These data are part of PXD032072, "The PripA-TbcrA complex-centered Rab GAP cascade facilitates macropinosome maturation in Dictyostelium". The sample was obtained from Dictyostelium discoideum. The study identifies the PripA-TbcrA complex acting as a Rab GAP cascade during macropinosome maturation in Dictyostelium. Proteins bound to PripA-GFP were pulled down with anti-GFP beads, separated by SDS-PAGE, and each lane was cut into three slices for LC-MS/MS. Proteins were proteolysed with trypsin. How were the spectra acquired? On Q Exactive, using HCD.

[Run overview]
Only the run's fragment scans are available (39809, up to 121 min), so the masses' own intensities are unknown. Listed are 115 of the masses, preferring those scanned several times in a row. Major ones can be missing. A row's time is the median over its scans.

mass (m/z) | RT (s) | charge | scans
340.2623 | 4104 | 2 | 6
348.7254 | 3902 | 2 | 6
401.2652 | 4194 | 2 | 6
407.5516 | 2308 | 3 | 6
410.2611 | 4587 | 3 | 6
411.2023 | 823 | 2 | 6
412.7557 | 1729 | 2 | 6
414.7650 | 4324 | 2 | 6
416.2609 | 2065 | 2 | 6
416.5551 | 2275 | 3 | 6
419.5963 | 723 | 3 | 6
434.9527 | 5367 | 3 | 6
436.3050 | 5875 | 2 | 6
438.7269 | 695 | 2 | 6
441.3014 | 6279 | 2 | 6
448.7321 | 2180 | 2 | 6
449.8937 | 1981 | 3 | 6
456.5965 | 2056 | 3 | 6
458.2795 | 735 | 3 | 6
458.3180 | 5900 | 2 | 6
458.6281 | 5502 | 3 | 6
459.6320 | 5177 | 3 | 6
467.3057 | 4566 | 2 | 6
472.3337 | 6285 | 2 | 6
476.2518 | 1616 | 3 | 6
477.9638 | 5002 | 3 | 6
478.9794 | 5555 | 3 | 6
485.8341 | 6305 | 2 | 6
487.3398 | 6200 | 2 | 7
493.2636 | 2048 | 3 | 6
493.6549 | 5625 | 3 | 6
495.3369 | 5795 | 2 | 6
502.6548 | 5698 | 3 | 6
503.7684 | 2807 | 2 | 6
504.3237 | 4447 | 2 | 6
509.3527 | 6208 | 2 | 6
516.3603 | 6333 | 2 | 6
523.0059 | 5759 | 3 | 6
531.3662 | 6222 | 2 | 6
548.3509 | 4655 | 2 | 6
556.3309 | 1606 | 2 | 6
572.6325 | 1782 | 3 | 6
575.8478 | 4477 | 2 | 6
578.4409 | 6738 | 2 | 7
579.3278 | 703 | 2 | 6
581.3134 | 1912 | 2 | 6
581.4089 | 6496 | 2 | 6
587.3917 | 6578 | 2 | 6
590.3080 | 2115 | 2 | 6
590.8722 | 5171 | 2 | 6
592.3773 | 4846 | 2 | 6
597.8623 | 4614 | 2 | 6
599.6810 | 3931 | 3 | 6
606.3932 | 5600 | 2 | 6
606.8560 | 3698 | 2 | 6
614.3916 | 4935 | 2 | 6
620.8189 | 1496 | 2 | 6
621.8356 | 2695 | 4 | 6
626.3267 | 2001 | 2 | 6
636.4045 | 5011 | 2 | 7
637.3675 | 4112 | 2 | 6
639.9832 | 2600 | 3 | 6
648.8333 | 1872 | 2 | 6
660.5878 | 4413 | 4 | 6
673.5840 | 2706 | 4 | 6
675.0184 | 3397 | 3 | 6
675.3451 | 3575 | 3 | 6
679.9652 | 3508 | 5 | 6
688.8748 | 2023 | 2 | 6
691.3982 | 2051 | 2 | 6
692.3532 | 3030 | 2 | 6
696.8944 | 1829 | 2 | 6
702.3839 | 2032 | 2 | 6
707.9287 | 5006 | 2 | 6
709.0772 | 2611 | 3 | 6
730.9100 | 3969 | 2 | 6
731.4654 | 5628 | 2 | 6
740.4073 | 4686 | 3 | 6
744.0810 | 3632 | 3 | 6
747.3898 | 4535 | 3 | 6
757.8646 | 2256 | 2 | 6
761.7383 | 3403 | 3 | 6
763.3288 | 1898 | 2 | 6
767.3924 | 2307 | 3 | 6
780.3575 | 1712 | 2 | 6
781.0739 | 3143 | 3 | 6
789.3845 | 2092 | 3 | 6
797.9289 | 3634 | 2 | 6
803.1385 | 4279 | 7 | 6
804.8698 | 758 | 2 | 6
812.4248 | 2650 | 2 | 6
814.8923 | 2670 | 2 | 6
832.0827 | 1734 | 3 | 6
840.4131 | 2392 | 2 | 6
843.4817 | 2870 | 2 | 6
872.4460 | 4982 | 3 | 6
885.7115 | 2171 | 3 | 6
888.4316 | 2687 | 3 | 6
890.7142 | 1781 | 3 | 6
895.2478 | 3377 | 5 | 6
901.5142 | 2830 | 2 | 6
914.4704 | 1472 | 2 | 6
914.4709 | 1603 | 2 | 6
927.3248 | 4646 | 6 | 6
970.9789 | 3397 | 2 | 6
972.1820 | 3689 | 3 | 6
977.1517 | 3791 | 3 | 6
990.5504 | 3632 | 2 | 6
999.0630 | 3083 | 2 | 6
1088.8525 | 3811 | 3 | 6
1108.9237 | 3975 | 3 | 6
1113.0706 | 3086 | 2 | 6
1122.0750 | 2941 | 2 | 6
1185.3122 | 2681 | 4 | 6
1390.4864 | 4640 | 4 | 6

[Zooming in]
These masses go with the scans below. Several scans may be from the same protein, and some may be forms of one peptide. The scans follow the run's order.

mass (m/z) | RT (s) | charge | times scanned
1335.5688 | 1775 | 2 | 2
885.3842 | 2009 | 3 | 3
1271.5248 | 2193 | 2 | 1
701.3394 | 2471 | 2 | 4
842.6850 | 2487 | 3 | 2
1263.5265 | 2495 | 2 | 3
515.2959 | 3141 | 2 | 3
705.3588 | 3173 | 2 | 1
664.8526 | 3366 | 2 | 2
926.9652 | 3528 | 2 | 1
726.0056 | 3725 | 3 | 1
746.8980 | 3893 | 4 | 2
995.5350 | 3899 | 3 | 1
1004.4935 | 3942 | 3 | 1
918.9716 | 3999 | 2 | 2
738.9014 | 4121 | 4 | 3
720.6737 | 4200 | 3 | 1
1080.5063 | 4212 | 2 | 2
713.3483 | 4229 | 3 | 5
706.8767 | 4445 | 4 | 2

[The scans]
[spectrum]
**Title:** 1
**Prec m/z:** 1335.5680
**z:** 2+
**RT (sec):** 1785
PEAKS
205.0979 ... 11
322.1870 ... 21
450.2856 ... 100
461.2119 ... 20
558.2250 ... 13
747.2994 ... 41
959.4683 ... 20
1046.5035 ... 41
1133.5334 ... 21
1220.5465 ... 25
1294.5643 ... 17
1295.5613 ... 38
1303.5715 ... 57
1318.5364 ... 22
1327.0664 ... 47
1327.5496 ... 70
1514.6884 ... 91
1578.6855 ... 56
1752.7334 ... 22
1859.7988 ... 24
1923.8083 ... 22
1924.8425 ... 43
Fragment assignments: 450.2856 is y3+ +FRK, 959.4683 is y8+, 1046.5035 is y9+ +S, 1133.5334 is y10+ +S, 1220.5465 is y11+ +S, 1578.6855 is y14+ +PNM[Oxidation], 1752.7334 is y16+ +SS, 1923.8083 is y18+ +GN, 205.0979 is b2+ +FG, 461.2119 is b5+ +ANA, 747.2994 is b8+ +NGN[Deamidated], 1514.6884 is y14-CH4SO+, 558.2250 is b6-NH3+, 1327.0664 is precursor-NH3++
Proposed peptides:
1) FGANANGN[Deamidated]GNSSPNM[Oxidation]SSSGSYSDFRK (confidence 70%)
2) FGANAN[Deamidated]GNGNSSPNM[Oxidation]SSSGSYSDFRK (confidence 20%)
3) something else (confidence 10%)
From: PH domain-containing protein DDB_G0275795 (DDB_G0275795, Q1ZXL0)

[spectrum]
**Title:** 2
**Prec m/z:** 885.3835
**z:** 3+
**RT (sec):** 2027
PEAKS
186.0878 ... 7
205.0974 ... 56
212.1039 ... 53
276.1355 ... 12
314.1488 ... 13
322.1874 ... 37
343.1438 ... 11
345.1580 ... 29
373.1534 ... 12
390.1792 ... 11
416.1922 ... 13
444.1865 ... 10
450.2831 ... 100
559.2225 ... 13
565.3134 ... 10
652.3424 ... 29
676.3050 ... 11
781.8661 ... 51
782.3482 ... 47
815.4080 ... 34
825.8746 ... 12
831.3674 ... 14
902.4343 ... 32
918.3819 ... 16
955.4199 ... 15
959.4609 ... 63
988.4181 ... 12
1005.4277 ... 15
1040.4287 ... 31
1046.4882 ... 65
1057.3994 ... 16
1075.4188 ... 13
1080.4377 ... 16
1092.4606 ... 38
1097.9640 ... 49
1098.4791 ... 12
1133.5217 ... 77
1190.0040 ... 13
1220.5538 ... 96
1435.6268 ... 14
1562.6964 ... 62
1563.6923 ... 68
Fragment assignments: 450.2831 is y3+ +FRK, 565.3134 is y4+ +D, 652.3424 is y5+ +S, 815.4080 is y6+ +Y, 902.4343 is y7+ +S, 959.4609 is y8+ +G, 1046.4882 is y9+ +S, 1133.5217 is y10+ +S, 1220.5538 is y11+ +S, 676.3050 is y12++ +M, 1563.6923 is y14+ +PN[Deamidated], 782.3482 is y14++, 1040.4287 is y20++, 1190.0040 is y23++ +NAN, 205.0974 is b2+ +FG, 276.1355 is b3+ +A, 390.1792 is b4+ +N, 373.1534 is b4-NH3+, 444.1865 is b5-NH3+, 186.0878 is internal AN, 314.1488 is internal GANA
Proposed peptides:
1) FGANANGNGNSSPN[Deamidated]MSSSGSYSDFRK (confidence 60%)
2) FGANANGN[Deamidated]GNSSPNMSSSGSYSDFRK (confidence 25%)
3) FGANANGNGN[Deamidated]SSPNMSSSGSYSDFRK (confidence 5%)
Positional isomers that this scan does not fully resolve.
From: PH domain-containing protein DDB_G0275795 (DDB_G0275795, Q1ZXL0)

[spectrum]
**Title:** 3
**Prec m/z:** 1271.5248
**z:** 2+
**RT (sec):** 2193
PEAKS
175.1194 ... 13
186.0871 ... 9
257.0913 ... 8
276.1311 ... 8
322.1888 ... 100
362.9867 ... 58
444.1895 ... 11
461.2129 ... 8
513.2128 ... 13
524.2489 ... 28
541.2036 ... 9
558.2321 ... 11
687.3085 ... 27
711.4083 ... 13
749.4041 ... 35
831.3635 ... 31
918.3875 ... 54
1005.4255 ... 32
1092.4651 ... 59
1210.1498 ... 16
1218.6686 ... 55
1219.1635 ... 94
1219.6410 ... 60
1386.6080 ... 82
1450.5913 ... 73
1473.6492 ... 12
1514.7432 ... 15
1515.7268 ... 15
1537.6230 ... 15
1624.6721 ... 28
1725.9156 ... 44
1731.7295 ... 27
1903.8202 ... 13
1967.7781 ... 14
Fragment assignments: 175.1194 is y1+ +R, 322.1888 is y2+ +F, 524.2489 is y4+ +SD, 687.3085 is y5+ +Y, 831.3635 is y7+ +GS, 1005.4255 is y9+ +SS, 1092.4651 is y10+ +S, 1624.6721 is y15+, 1967.7781 is y19+, 276.1311 is b3+ +FGA, 461.2129 is b5+ +NA, 918.3875 is b10+, 1450.5913 is b15+, 1537.6230 is b16+ +S, 1731.7295 is y17-CH4SO+, 444.1895 is b5-NH3+, 558.2321 is b6-NH3+, 186.0871 is internal AN
Proposed peptides:
1) FGANANGN[Deamidated]GNSSPNM[Oxidation]SSSGSYSDFR (confidence 65%)
2) FGANANGNGN[Deamidated]SSPNM[Oxidation]SSSGSYSDFR (confidence 15%)
3) FGANAN[Deamidated]GNGNSSPNM[Oxidation]SSSGSYSDFR (confidence 5%)
4) something else (confidence 15%)
Positional isomers that this scan does not fully resolve.
From: PH domain-containing protein DDB_G0275795 (DDB_G0275795, Q1ZXL0)

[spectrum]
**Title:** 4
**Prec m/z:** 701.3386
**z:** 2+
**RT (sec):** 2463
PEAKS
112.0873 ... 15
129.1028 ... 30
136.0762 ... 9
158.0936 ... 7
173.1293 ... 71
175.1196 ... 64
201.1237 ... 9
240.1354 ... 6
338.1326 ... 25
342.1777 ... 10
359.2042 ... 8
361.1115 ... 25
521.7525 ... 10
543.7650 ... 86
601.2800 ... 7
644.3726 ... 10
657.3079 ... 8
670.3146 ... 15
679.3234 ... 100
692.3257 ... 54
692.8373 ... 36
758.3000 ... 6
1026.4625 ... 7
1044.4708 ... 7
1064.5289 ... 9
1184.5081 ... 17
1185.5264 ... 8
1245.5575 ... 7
Fragment assignments: 175.1196 is y1+ +R, 359.2042 is y3+ +PS, 644.3726 is y6+ +LAT, 1064.5289 is y10+, 601.2800 is y11++ +D[Cation:Na], 201.1237 is b2+ +TV, 338.1326 is b3+ +D[Cation:Na], 758.3000 is b7+, 158.0936 is y1-NH3+, 342.1777 is y3-NH3+, 1184.5081 is y11-NH3+, 173.1293 is a2+, 692.3257 is precursor-H2O++, 112.0873 is R-NH3 immonium
Proposed peptides:
1) TVDSGFELATPSR and a sodium ion in place of a proton (+21.982 Da), position not fixed by the fragments (confidence 40%)
2) something else (confidence 60%)
From: PH domain-containing protein DDB_G0275795 (DDB_G0275795, Q1ZXL0), if the peptide is right

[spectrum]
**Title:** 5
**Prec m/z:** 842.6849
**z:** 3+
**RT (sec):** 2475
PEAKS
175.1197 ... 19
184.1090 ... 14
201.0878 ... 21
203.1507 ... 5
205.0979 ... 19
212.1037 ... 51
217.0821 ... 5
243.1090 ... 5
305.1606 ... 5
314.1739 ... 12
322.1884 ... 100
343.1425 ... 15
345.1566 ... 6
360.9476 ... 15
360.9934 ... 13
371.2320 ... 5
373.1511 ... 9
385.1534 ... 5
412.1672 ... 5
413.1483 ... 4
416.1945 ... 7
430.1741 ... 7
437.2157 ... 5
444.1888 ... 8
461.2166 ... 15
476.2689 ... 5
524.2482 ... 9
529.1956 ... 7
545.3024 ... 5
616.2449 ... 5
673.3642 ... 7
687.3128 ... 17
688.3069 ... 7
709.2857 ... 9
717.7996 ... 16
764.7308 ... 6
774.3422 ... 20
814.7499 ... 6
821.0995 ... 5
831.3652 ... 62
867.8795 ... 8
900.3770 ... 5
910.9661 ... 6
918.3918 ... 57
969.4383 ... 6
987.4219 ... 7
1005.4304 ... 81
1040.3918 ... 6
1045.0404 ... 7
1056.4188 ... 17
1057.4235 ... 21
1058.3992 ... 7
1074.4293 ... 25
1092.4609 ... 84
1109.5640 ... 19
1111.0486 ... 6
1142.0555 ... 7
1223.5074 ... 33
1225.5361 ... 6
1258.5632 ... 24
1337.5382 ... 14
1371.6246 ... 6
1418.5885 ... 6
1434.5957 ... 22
Fragment assignments: 175.1197 is y1+ +R, 322.1884 is y2+ +F, 437.2157 is y3+ +D, 524.2482 is y4+ +S, 687.3128 is y5+ +Y, 774.3422 is y6+ +S, 831.3652 is y7+ +G, 918.3918 is y8+ +S, 1005.4304 is y9+ +S, 1092.4609 is y10+ +S, 1223.5074 is y11+ +M, 1337.5382 is y12+ +N, 717.7996 is y13++ +P, 205.0979 is b2+ +FG, 461.2166 is b5+ +ANA, 305.1606 is y2-NH3+, 987.4219 is y9-H2O+, 709.2857 is y13-NH3++, 373.1511 is b4-NH3+, 444.1888 is b5-NH3+, 1074.4293 is b12-H2O+, 184.1090 is internal PN-CO, 212.1037 is internal PN, 243.1090 is internal GAN, 343.1425 is internal PNM, 430.1741 is internal SPNM
Proposed peptides:
1) FGANANGN[Deamidated]GNSSPNMSSSGSYSDFR (confidence 45%)
2) FGANAN[Deamidated]GNGNSSPNMSSSGSYSDFR (confidence 35%)
3) FGANANGNGN[Deamidated]SSPNMSSSGSYSDFR (confidence 10%)
From: PH domain-containing protein DDB_G0275795 (DDB_G0275795, Q1ZXL0)

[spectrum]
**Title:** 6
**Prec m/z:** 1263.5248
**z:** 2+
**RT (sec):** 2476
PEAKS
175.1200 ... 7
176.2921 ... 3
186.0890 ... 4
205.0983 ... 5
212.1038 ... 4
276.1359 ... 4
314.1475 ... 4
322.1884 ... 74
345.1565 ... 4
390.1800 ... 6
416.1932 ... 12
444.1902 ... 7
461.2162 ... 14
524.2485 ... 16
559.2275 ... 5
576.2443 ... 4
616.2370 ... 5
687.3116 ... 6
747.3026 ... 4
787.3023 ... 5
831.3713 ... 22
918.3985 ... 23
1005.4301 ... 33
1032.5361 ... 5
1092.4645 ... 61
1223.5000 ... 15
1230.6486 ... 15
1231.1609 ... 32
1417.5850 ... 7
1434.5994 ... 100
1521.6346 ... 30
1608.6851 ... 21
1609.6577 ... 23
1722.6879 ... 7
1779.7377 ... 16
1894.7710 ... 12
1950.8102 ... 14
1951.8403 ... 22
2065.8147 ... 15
Fragment assignments: 175.1200 is y1+ +R, 322.1884 is y2+ +F, 524.2485 is y4+ +SD, 687.3116 is y5+ +Y, 831.3713 is y7+ +GS, 918.3985 is y8+ +S, 1005.4301 is y9+ +S, 1092.4645 is y10+ +S, 1223.5000 is y11+ +M, 1434.5994 is y13+ +PN, 1521.6346 is y14+ +S, 1779.7377 is y17+ +GNS, 1950.8102 is y19+ +GN, 2065.8147 is y20+ +N[Deamidated], 205.0983 is b2+ +FG, 276.1359 is b3+ +A, 390.1800 is b4+ +N, 461.2162 is b5+ +A, 576.2443 is b6+ +N[Deamidated], 747.3026 is b8+ +GN, 1417.5850 is y13-NH3+, 444.1902 is b5-NH3+, 616.2370 is b7-NH3+, 787.3023 is b9-NH3+, 186.0890 is internal AN, 212.1038 is internal PN, 314.1475 is internal GANA
Proposed peptides:
1) FGANAN[Deamidated]GNGNSSPNMSSSGSYSDFR (confidence 90%)
From: PH domain-containing protein DDB_G0275795 (DDB_G0275795, Q1ZXL0)

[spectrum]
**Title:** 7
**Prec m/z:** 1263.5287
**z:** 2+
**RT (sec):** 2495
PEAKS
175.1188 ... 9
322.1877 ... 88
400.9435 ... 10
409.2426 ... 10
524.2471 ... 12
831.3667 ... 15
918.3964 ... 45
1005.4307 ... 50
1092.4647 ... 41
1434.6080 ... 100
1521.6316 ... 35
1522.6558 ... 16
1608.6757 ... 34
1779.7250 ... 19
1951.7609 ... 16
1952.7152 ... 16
The same precursor as scan 6 and at about the same time. A modification may sit on another residue here, which would move the fragments between the two sites. Recurring here: scan 6's y2+, y4+, y7+, y8+, y9+, y10+, y13+ and y17+.
Fragment assignments: 175.1188 is y1+ +R, 322.1877 is y2+ +F, 524.2471 is y4+ +SD, 831.3667 is y7+ +GSY, 918.3964 is y8+ +S, 1005.4307 is y9+ +S, 1092.4647 is y10+ +S, 1434.6080 is y13+ +PNM, 1608.6757 is y15+ +SS, 1779.7250 is y17+ +GN, 1951.7609 is y19+ +GN[Deamidated]
Proposed peptides:
1) FGANANGN[Deamidated]GNSSPNMSSSGSYSDFR (confidence 70%)
2) FGANAN[Deamidated]GNGNSSPNMSSSGSYSDFR (confidence 15%)
3) something else (confidence 15%)
From: PH domain-containing protein DDB_G0275795 (DDB_G0275795, Q1ZXL0)

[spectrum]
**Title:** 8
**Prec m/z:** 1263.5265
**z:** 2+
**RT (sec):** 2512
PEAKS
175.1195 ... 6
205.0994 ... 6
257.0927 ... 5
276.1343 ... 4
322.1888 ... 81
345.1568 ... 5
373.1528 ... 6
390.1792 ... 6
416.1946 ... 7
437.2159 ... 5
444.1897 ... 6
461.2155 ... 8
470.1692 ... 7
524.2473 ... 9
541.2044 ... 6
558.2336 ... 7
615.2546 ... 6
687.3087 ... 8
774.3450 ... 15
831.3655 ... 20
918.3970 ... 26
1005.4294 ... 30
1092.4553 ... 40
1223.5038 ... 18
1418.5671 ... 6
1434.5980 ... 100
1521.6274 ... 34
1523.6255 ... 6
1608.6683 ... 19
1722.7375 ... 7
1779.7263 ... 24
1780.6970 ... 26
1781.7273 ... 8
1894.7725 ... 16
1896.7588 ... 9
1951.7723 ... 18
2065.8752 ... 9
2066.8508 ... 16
Same precursor as scan 6. A modification may sit on another residue here, which would move the fragments between the two sites. Recurring here: that scan's y2+, y4+, y5+, y7+, y8+, y9+, y11+ and y17+.
Fragment assignments: 175.1195 is y1+ +R, 322.1888 is y2+ +F, 437.2159 is y3+ +D, 524.2473 is y4+ +S, 687.3087 is y5+ +Y, 774.3450 is y6+ +S, 831.3655 is y7+ +G, 918.3970 is y8+ +S, 1005.4294 is y9+ +S, 1223.5038 is y11+ +MS, 1608.6683 is y15+, 1779.7263 is y17+ +GN, 1894.7725 is y18+ +N[Deamidated], 1951.7723 is y19+ +G, 205.0994 is b2+ +FG, 276.1343 is b3+ +A, 390.1792 is b4+ +N, 461.2155 is b5+ +A, 373.1528 is b4-NH3+, 444.1897 is b5-NH3+, 558.2336 is b6-NH3+, 615.2546 is b7-NH3+
Proposed peptides:
1) FGANANGN[Deamidated]GNSSPNMSSSGSYSDFR (confidence 90%)
2) FGANANGNGN[Deamidated]SSPNMSSSGSYSDFR (confidence 5%)
Positional isomers that this scan does not fully resolve.
From: PH domain-containing protein DDB_G0275795 (DDB_G0275795, Q1ZXL0)

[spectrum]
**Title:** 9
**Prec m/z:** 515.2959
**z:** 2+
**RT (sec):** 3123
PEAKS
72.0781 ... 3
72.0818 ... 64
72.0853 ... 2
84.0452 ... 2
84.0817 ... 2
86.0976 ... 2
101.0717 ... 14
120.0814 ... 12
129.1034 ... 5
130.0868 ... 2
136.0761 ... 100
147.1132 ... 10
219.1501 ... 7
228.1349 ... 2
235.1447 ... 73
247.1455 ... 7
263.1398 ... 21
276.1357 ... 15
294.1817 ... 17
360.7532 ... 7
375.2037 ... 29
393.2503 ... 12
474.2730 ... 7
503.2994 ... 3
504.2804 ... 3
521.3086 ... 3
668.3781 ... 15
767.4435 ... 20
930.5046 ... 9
Fragment assignments: 147.1132 is y1+ +K, 294.1817 is y2+ +F, 393.2503 is y3+ +V, 521.3086 is y4+ +Q, 668.3781 is y5+ +F, 767.4435 is y6+ +V, 930.5046 is y7+ +Y, 263.1398 is b2+ +VY, 129.1034 is y1-H2O+, 130.0868 is y1-NH3+, 503.2994 is y4-H2O+, 504.2804 is y4-NH3+, 235.1447 is a2+, 219.1501 is internal VF-CO, 228.1349 is internal QV, 247.1455 is internal VF, 276.1357 is internal FQ, 375.2037 is internal VFQ, 474.2730 is internal VFQV, 72.0818 is V immonium, 84.0452 is Q-NH3 immonium, 84.0817 is K-NH3 immonium, 101.0717 is Q immonium, 120.0814 is F immonium, 136.0761 is Y immonium
Proposed peptides:
1) VYVFQVFK (confidence 99%)
From: PH domain-containing protein DDB_G0275795 (DDB_G0275795, Q1ZXL0)

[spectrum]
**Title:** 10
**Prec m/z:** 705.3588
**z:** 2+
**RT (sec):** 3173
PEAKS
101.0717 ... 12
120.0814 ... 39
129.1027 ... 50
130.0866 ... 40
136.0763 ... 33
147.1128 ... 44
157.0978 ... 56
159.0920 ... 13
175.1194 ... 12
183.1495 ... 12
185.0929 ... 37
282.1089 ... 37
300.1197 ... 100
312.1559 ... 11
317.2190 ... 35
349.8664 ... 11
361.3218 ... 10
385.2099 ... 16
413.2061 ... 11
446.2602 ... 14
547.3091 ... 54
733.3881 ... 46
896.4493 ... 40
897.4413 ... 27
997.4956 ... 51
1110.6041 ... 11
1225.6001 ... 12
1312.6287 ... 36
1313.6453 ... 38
Fragment assignments: 147.1128 is y1+ +K, 317.2190 is y3+ +GL, 446.2602 is y4+ +E, 547.3091 is y5+ +T, 733.3881 is y6+ +W, 896.4493 is y7+ +Y, 997.4956 is y8+ +T, 1225.6001 is y10+ +DL, 1312.6287 is y11+ +S, 185.0929 is b2+ +PS, 300.1197 is b3+ +D, 413.2061 is b4+ +L, 129.1027 is y1-H2O+, 130.0866 is y1-NH3+, 282.1089 is b3-H2O+, 157.0978 is a2+, 385.2099 is a4+, 136.0763 is Y immonium, 159.0920 is W immonium
Proposed peptides:
1) PSDLTYWTEGLK (confidence 99%)
From: PH domain-containing protein DDB_G0275795 (DDB_G0275795, Q1ZXL0)

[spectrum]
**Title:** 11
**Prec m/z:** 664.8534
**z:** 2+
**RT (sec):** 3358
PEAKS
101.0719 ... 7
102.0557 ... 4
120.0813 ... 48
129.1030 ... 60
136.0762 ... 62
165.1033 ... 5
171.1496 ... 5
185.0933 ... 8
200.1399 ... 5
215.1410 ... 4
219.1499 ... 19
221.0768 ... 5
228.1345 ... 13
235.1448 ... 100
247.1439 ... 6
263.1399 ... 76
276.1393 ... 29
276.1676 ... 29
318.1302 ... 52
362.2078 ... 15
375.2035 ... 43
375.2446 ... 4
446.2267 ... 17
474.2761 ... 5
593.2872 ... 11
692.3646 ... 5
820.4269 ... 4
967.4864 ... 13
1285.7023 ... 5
Against scan 9, this peptide measures about 299.12 Da heavier. The peaks in common include that scan's b2+. Shifted by that mass: that scan's y1+ to 446.2267 (y4+ here), y2+ to 593.2872 (y5+ here), y3+ to 692.3646 (y6+ here), y4+ to 820.4269 (y7+ here), y5+ to 967.4864 (y8+ here).
Fragment assignments: 221.0768 is y2+ +SD, 318.1302 is y3+ +P, 446.2267 is y4+ +K, 593.2872 is y5+ +F, 692.3646 is y6+ +V, 820.4269 is y7+ +Q, 967.4864 is y8+ +F, 263.1399 is b2+ +VY, 362.2078 is b3+ +V, 235.1448 is a2+, 185.0933 is internal PS, 200.1399 is internal QV-CO, 219.1499 is internal VF-CO, 228.1345 is internal QV, 247.1439 is internal VF, 375.2035 is internal VFQ, 101.0719 is Q immonium, 120.0813 is F immonium, 136.0762 is Y immonium
Proposed peptides:
1) VYVFQVFKPSD (confidence 99%)
From: PH domain-containing protein DDB_G0275795 (DDB_G0275795, Q1ZXL0)

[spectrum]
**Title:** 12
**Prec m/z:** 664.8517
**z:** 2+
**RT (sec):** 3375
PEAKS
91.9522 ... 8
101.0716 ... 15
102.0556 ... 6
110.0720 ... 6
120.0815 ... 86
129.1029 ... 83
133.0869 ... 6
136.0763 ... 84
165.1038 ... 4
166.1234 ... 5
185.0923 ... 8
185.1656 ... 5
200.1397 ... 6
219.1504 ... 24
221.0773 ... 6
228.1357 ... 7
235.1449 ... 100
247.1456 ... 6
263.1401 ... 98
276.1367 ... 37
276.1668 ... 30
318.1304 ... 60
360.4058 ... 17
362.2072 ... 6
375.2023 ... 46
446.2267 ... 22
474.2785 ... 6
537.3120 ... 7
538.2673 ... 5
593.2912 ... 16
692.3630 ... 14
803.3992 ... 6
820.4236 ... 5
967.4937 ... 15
The same precursor as scan 11 and at about the same time. Recurring here: scan 11's b3+, y2+, y3+, y4+, y5+, y6+, y7+ and y8+.
Fragment assignments: 221.0773 is y2+ +SD, 318.1304 is y3+ +P, 446.2267 is y4+ +K, 593.2912 is y5+ +F, 692.3630 is y6+ +V, 820.4236 is y7+ +Q, 967.4937 is y8+ +F, 263.1401 is b2+ +VY, 362.2072 is b3+ +V, 803.3992 is y7-NH3+, 235.1449 is a2+, 185.0923 is internal PS, 200.1397 is internal QV-CO, 219.1504 is internal VF-CO, 228.1357 is internal QV, 247.1456 is internal VF, 276.1367 is internal FQ, 375.2023 is internal VFQ, 538.2673 is internal YVFQ, 101.0716 is Q immonium, 120.0815 is F immonium, 136.0763 is Y immonium
Proposed peptides:
1) VYVFQVFKPSD (confidence 99%)
From: PH domain-containing protein DDB_G0275795 (DDB_G0275795, Q1ZXL0)

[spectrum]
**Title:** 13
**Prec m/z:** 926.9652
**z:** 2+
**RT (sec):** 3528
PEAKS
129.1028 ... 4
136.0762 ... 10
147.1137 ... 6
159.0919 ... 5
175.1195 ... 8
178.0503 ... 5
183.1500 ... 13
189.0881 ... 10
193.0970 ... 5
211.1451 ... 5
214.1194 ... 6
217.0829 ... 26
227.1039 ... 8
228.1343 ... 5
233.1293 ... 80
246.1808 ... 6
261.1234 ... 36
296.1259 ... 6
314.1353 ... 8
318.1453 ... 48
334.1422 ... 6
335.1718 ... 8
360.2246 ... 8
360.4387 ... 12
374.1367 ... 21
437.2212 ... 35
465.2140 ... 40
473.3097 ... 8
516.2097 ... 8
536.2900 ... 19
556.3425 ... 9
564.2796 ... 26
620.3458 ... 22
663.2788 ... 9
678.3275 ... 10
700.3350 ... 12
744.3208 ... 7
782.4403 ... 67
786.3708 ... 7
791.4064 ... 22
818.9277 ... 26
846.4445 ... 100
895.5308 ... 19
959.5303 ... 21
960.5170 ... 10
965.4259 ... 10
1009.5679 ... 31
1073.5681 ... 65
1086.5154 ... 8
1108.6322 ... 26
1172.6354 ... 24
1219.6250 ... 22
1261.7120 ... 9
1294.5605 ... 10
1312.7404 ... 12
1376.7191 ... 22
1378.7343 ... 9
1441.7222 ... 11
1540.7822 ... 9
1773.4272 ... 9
Fragment assignments: 147.1137 is y1+ +K, 246.1808 is y2+ +V, 360.2246 is y3+ +N, 473.3097 is y4+ +I, 620.3458 is y5+ +M[Oxidation], 846.4445 is y7+ +PE, 959.5303 is y8+ +L, 1073.5681 is y9+ +N, 1172.6354 is y10+ +V, 1376.7191 is y12+ +GF, 818.9277 is y14++ +PY, 217.0829 is b2+ +SE, 314.1353 is b3+ +P, 129.1028 is y1-H2O+, 782.4403 is y7-CH4SO+, 895.5308 is y8-CH4SO+, 1009.5679 is y9-CH4SO+, 1108.6322 is y10-CH4SO+, 296.1259 is b3-H2O+, 516.2097 is b5-H2O+, 663.2788 is b6-H2O+, 1086.5154 is b10-H2O+, 189.0881 is a2+, 318.1453 is internal PYG, 374.1367 is internal PEM[Oxidation], 465.2140 is internal PYGF, 564.2796 is internal PYGFV, 678.3275 is internal PYGFVN, 700.3350 is internal PEM[Oxidation]INV, 136.0762 is Y immonium
Proposed peptides:
1) SEPYGFVNLPEM[Oxidation]INVK (confidence 99%)
From: PH domain-containing protein DDB_G0275795 (DDB_G0275795, Q1ZXL0)

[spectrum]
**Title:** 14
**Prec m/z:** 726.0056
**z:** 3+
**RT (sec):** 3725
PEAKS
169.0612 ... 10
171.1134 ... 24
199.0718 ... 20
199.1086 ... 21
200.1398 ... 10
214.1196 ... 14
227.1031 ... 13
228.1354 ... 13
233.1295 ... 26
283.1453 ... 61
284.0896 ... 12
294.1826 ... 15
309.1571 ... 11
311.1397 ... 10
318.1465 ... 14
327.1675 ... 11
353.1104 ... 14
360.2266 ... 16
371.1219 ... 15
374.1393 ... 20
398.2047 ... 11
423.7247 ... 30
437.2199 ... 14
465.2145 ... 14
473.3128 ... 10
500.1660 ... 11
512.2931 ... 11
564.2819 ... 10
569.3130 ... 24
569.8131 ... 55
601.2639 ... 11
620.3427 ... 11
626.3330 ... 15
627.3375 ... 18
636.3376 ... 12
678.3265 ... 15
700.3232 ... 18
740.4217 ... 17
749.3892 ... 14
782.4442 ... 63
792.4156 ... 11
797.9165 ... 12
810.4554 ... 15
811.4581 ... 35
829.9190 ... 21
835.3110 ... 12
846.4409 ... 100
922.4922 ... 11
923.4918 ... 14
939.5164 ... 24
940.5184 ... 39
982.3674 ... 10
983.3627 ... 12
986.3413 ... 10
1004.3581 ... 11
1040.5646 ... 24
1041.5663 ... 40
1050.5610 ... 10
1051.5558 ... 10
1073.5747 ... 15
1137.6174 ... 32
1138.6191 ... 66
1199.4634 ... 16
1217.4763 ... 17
Fragment assignments: -
Proposed peptides: not identified

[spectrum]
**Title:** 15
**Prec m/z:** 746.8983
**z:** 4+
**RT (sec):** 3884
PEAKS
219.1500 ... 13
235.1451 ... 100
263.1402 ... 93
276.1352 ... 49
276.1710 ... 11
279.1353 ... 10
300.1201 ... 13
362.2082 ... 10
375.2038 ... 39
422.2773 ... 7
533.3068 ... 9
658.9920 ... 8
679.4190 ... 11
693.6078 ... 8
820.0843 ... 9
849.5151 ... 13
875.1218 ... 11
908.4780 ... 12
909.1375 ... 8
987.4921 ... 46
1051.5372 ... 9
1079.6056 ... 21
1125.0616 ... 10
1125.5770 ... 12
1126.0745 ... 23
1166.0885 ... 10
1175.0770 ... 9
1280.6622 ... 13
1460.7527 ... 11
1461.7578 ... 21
Fragment assignments: 422.2773 is y3+ +FKK, 679.4190 is y5+ +KE, 849.5151 is y7+ +GL, 1079.6056 is y9+ +TE, 1460.7527 is y11+ +YW[Dioxidation], 987.4921 is y16++, 1051.5372 is y17++ +K, 1125.0616 is y18++ +F, 875.1218 is y21+++ +FQV, 263.1402 is b2+ +VY, 362.2082 is b3+ +V, 533.3068 is y4-H2O+, 1280.6622 is y10-NH3+, 1166.0885 is y19-NH3++, 235.1451 is a2+, 276.1352 is internal FQ, 276.1710 is internal FK, 300.1201 is internal PSD, 375.2038 is internal VFQ
Proposed peptides:
1) VYVFQVFKPSDLTYW[Dioxidation]TEGLKEFKK (confidence 40%)
2) something else (confidence 60%)
From: PH domain-containing protein DDB_G0275795 (DDB_G0275795, Q1ZXL0), if the peptide is right

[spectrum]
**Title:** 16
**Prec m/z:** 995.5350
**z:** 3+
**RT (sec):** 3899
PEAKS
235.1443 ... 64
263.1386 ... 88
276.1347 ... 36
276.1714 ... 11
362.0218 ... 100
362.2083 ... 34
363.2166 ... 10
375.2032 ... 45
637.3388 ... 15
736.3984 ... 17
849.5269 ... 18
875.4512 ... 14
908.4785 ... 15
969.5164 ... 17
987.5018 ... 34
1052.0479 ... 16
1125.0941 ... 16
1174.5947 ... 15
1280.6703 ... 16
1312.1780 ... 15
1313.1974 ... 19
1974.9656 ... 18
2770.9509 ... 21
Fragment assignments: 849.5269 is y7+, 987.5018 is y16++, 1125.0941 is y18++ +FK, 1174.5947 is y19++ +V, 1312.1780 is y21++ +FQ, 263.1386 is b2+ +VY, 362.2083 is b3+ +V, 637.3388 is b5+ +FQ, 736.3984 is b6+ +V, 1280.6703 is y10-NH3+, 235.1443 is a2+, 276.1347 is internal FQ, 276.1714 is internal FK, 375.2032 is internal VFQ
Proposed peptides:
1) VYVFQVFKPSDLTYW[Dioxidation]TEGLKEFKK (confidence 35%)
2) something else (confidence 65%)
From: PH domain-containing protein DDB_G0275795 (DDB_G0275795, Q1ZXL0), if the peptide is right

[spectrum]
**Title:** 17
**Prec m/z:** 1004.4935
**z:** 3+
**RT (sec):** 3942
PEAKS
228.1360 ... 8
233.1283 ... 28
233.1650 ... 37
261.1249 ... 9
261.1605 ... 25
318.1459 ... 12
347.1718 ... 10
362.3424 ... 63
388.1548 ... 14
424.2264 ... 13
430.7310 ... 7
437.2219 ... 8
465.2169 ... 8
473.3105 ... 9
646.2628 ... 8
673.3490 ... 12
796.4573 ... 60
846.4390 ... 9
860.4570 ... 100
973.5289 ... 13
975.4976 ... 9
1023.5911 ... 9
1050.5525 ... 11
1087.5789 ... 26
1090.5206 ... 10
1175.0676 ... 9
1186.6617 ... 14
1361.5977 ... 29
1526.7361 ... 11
Fragment assignments: 473.3105 is y4+, 860.4570 is y7+ +PE[Methyl]M[Oxidation], 430.7310 is y7++, 973.5289 is y8+ +L, 1087.5789 is y9+ +N, 1186.6617 is y10+ +V, 261.1605 is b2+ +LF, 424.2264 is b3+ +Y, 1361.5977 is b11+, 796.4573 is y7-CH4SO+, 1023.5911 is y9-CH4SO+, 233.1650 is a2+, 228.1360 is internal NL, 233.1283 is internal PY-CO, 261.1249 is internal PY, 318.1459 is internal PYG, 388.1548 is internal PE[Methyl]M[Oxidation], 465.2169 is internal PYGF
Proposed peptides:
1) LFYYEKEGDSEPYGFVNLPE[Methyl]M[Oxidation]INVK (confidence 40%)
2) something else (confidence 60%)
From: PH domain-containing protein DDB_G0275795 (DDB_G0275795, Q1ZXL0), if the peptide is right

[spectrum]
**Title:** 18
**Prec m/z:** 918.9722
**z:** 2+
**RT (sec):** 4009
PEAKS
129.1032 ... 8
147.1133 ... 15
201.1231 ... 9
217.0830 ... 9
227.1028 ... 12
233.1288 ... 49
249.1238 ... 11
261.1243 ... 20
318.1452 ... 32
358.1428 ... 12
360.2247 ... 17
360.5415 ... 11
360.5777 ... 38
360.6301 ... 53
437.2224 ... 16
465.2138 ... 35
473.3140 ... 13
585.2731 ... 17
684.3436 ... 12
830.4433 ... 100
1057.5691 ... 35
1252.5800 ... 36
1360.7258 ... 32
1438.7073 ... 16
Relative to scan 13, the neutral mass is about 15.99 Da lighter. Recurring here: that scan's b2+, y1+, y3+ and y4+. Moved by the same mass: that scan's y7+ to 830.4433, y9+ to 1057.5691, y12+ to 1360.7258.
Fragment assignments: 147.1133 is y1+ +K, 360.2247 is y3+ +NV, 473.3140 is y4+ +I, 830.4433 is y7+ +PEM, 1057.5691 is y9+ +NL, 1360.7258 is y12+ +GFV, 217.0830 is b2+ +SE, 129.1032 is y1-H2O+, 318.1452 is internal PYG, 358.1428 is internal PEM, 465.2138 is internal PYGF, 585.2731 is internal PEMIN, 684.3436 is internal PEMINV
Proposed peptides:
1) SEPYGFVNLPEMINVK (confidence 90%)
From: PH domain-containing protein DDB_G0275795 (DDB_G0275795, Q1ZXL0)

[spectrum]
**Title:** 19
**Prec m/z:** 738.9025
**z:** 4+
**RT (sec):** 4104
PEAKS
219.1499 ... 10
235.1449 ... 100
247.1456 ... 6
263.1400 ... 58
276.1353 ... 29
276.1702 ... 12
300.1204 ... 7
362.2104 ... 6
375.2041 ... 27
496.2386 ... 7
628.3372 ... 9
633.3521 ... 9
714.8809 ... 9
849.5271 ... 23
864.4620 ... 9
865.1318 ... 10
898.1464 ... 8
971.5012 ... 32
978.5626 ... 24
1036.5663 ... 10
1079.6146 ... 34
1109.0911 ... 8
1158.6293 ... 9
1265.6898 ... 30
Fragment assignments: 849.5271 is y7+, 978.5626 is y8+ +E, 1079.6146 is y9+ +T, 1265.6898 is y10+ +W, 633.3521 is y10++, 714.8809 is y11++ +Y, 971.5012 is y16++, 1109.0911 is y18++ +FK, 1158.6293 is y19++ +V, 864.4620 is y21+++ +FQ, 263.1400 is b2+ +VY, 362.2104 is b3+ +V, 235.1449 is a2+, 219.1499 is internal VF-CO, 247.1456 is internal VF, 276.1353 is internal FQ, 276.1702 is internal FK, 300.1204 is internal PSD, 375.2041 is internal VFQ
Proposed peptides:
1) VYVFQVFKPSDLTYWTEGLKEFKK (confidence 90%)
From: PH domain-containing protein DDB_G0275795 (DDB_G0275795, Q1ZXL0)

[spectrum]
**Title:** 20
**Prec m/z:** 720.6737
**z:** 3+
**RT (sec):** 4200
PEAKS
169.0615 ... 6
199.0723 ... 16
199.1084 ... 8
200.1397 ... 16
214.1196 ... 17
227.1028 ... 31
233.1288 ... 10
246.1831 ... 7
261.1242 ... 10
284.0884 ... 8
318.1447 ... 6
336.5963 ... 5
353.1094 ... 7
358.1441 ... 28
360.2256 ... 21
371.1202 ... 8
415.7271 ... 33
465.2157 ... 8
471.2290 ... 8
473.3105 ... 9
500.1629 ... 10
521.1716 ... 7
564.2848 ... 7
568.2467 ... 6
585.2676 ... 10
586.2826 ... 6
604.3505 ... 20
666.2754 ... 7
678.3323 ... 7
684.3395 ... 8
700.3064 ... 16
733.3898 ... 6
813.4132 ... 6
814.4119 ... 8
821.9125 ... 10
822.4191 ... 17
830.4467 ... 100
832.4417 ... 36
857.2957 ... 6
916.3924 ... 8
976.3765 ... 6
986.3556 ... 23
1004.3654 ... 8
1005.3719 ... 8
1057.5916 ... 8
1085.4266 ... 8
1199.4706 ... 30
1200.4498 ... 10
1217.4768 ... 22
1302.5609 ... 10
Against scan 18, this peptide measures about 323.07 Da heavier. The peaks in common include scan 18's y3+, y4+ and y7+.
Fragment assignments: 246.1831 is y2+ +VK, 360.2256 is y3+ +N, 473.3105 is y4+ +I, 604.3505 is y5+ +M, 733.3898 is y6+ +E, 830.4467 is y7+ +P, 415.7271 is y7++, 857.2957 is b8+, 1004.3654 is b9+ +F, 1217.4768 is b11+ +VN, 813.4132 is y7-NH3+, 986.3556 is b9-H2O+, 1085.4266 is b10-H2O+, 1199.4706 is b11-H2O+, 1200.4498 is b11-NH3+, 976.3765 is a9+, 199.1084 is internal EP-CO, 214.1196 is internal VN, 227.1028 is internal EP, 233.1288 is internal PY-CO, 261.1242 is internal PY, 318.1447 is internal PYG, 358.1441 is internal PEM, 465.2157 is internal PYGF, 471.2290 is internal LPEM, 564.2848 is internal PYGFV, 684.3395 is internal PEMINV, 1005.3719 is b9+ M+1
Proposed peptides:
1) EGDSEPYGFVNLPEMINVK + a sodium ion in place of a proton (+21.982 Da) (site open) (confidence 90%)
From: PH domain-containing protein DDB_G0275795 (DDB_G0275795, Q1ZXL0)

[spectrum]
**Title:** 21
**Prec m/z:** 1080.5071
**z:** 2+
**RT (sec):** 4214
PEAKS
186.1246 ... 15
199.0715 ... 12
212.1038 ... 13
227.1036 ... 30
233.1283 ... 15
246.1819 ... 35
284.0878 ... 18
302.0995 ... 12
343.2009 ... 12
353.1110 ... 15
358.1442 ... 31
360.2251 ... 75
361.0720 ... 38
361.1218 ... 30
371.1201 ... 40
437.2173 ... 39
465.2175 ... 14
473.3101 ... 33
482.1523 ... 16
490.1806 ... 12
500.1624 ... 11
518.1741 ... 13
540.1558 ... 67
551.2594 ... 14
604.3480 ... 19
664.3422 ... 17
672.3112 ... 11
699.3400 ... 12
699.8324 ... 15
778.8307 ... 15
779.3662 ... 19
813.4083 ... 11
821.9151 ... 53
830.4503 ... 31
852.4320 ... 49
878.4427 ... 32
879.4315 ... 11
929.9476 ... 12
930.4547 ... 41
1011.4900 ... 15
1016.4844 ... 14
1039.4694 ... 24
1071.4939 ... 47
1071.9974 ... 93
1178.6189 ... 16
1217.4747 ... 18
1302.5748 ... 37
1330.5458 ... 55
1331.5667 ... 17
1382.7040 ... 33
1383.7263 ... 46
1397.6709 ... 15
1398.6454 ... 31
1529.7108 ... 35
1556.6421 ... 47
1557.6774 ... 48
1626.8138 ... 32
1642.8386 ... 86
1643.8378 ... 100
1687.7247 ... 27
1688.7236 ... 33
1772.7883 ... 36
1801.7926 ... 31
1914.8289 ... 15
Fragment assignments: -
Proposed peptides: no peptide assigned

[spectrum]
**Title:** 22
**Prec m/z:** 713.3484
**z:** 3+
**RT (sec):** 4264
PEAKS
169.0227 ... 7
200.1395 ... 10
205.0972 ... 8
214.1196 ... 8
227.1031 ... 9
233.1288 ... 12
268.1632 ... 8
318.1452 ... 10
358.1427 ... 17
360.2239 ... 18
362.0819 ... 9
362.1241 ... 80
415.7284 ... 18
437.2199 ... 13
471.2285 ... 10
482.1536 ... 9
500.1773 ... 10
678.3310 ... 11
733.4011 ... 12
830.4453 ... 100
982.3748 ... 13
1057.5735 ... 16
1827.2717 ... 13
Compared with scan 20, this peptide measures about 21.98 Da lighter. The peaks in common include that scan's y3+, y6+, y7+ and y7++. Moved by the same mass: scan 20's b9+ to 982.3748.
Fragment assignments: 360.2239 is y3+ +NVK, 733.4011 is y6+ +EMI, 830.4453 is y7+ +P, 415.7284 is y7++, 1057.5735 is y9+ +NL, 982.3748 is b9+, 205.0972 is internal GF, 214.1196 is internal VN, 227.1031 is internal EP, 318.1452 is internal PYG, 358.1427 is internal PEM, 471.2285 is internal LPEM
Proposed peptides:
1) EGDSEPYGFVNLPEMINVK (confidence 90%)
From: PH domain-containing protein DDB_G0275795 (DDB_G0275795, Q1ZXL0)

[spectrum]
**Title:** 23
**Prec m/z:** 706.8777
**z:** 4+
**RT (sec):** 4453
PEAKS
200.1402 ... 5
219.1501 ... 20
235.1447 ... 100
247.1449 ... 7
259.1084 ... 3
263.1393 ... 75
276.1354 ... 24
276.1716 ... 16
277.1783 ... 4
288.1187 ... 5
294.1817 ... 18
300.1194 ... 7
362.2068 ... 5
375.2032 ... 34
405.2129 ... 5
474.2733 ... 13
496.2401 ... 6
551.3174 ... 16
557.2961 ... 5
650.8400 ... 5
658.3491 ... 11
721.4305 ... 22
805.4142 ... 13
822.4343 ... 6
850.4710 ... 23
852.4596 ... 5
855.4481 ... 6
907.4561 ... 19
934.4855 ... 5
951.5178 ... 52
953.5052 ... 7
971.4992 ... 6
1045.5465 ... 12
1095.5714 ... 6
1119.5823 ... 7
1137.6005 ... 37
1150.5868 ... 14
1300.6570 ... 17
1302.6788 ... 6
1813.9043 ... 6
Against scan 19, this peptide measures about 128.10 Da lighter. Recurring here: scan 19's b2+ and b3+. Moved by the same mass, divided by the ion's charge: that scan's y7+ to 721.4305 (y6+ here), y8+ to 850.4710 (y7+ here), y9+ to 951.5178 (y8+ here), y10+ to 1137.6005 (y9+ here), y11++ to 650.8400 (y10++ here).
Fragment assignments: 294.1817 is y2+ +FK, 551.3174 is y4+ +KE, 721.4305 is y6+ +GL, 850.4710 is y7+ +E, 951.5178 is y8+ +T, 1137.6005 is y9+ +W, 1300.6570 is y10+ +Y, 650.8400 is y10++, 1813.9043 is y15+, 907.4561 is y15++, 971.4992 is y16++ +K, 263.1393 is b2+ +VY, 362.2068 is b3+ +V, 276.1716 is y2-H2O+, 405.2129 is y3-H2O+, 934.4855 is y8-NH3+, 1119.5823 is y9-H2O+, 235.1447 is a2+, 219.1501 is internal VF-CO, 247.1449 is internal VF, 276.1354 is internal FQ, 288.1187 is internal TEG, 300.1194 is internal PSD, 375.2032 is internal VFQ, 474.2733 is internal VFQV
Proposed peptides:
1) VYVFQVFKPSDLTYWTEGLKEFK (confidence 99%)
From: PH domain-containing protein DDB_G0275795 (DDB_G0275795, Q1ZXL0)

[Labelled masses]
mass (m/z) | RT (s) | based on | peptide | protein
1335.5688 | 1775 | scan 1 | FGANANGN[Deamidated]GNSSPNM[Oxidation]SSSGSYSDFRK (uncertain) | DDB_G0275795
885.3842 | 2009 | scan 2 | FGANANGNGNSSPN[Deamidated]MSSSGSYSDFRK (site uncertain) | DDB_G0275795
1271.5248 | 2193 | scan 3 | FGANANGN[Deamidated]GNSSPNM[Oxidation]SSSGSYSDFR (site uncertain) | DDB_G0275795
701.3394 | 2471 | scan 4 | TVDSGFELATPSR, carrying a sodium ion in place of a proton (+21.982 Da) at an undetermined site (only a guess) | DDB_G0275795, if the peptide is right
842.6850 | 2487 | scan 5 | FGANANGN[Deamidated]GNSSPNMSSSGSYSDFR (uncertain) | DDB_G0275795
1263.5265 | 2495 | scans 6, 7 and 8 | FGANANGN[Deamidated]GNSSPNMSSSGSYSDFR (site uncertain) | DDB_G0275795
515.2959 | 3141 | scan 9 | VYVFQVFK | DDB_G0275795
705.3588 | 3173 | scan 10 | PSDLTYWTEGLK | DDB_G0275795
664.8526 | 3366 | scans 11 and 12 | VYVFQVFKPSD | DDB_G0275795
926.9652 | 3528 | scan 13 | SEPYGFVNLPEM[Oxidation]INVK | DDB_G0275795
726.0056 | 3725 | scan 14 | not assigned | -
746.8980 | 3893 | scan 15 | VYVFQVFKPSDLTYW[Dioxidation]TEGLKEFKK (only a guess) | DDB_G0275795, if the peptide is right
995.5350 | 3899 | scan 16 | VYVFQVFKPSDLTYW[Dioxidation]TEGLKEFKK (only a guess) | DDB_G0275795, if the peptide is right
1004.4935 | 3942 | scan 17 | LFYYEKEGDSEPYGFVNLPE[Methyl]M[Oxidation]INVK (only a guess) | DDB_G0275795, if the peptide is right
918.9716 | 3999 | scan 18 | SEPYGFVNLPEMINVK | DDB_G0275795
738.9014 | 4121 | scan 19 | VYVFQVFKPSDLTYWTEGLKEFKK | DDB_G0275795
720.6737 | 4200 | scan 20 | EGDSEPYGFVNLPEMINVK, carrying a sodium ion in place of a proton (+21.982 Da) at an undetermined site | DDB_G0275795
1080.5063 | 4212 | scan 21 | not assigned | -
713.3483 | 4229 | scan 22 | EGDSEPYGFVNLPEMINVK | DDB_G0275795
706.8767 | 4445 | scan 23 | VYVFQVFKPSDLTYWTEGLKEFK | DDB_G0275795

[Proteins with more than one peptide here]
- Scans 1, 2, 3, 5, 6, 7, 8, 9, 10, 11, 12, 13, 18, 19, 20, 22 and 23: 9 peptides of PH domain-containing protein DDB_G0275795 (DDB_G0275795, Q1ZXL0). These scans cover residues 161-179, 193-216 and 227-252 of its 808 residues. Scans 4, 15, 16 and 17 may belong here too.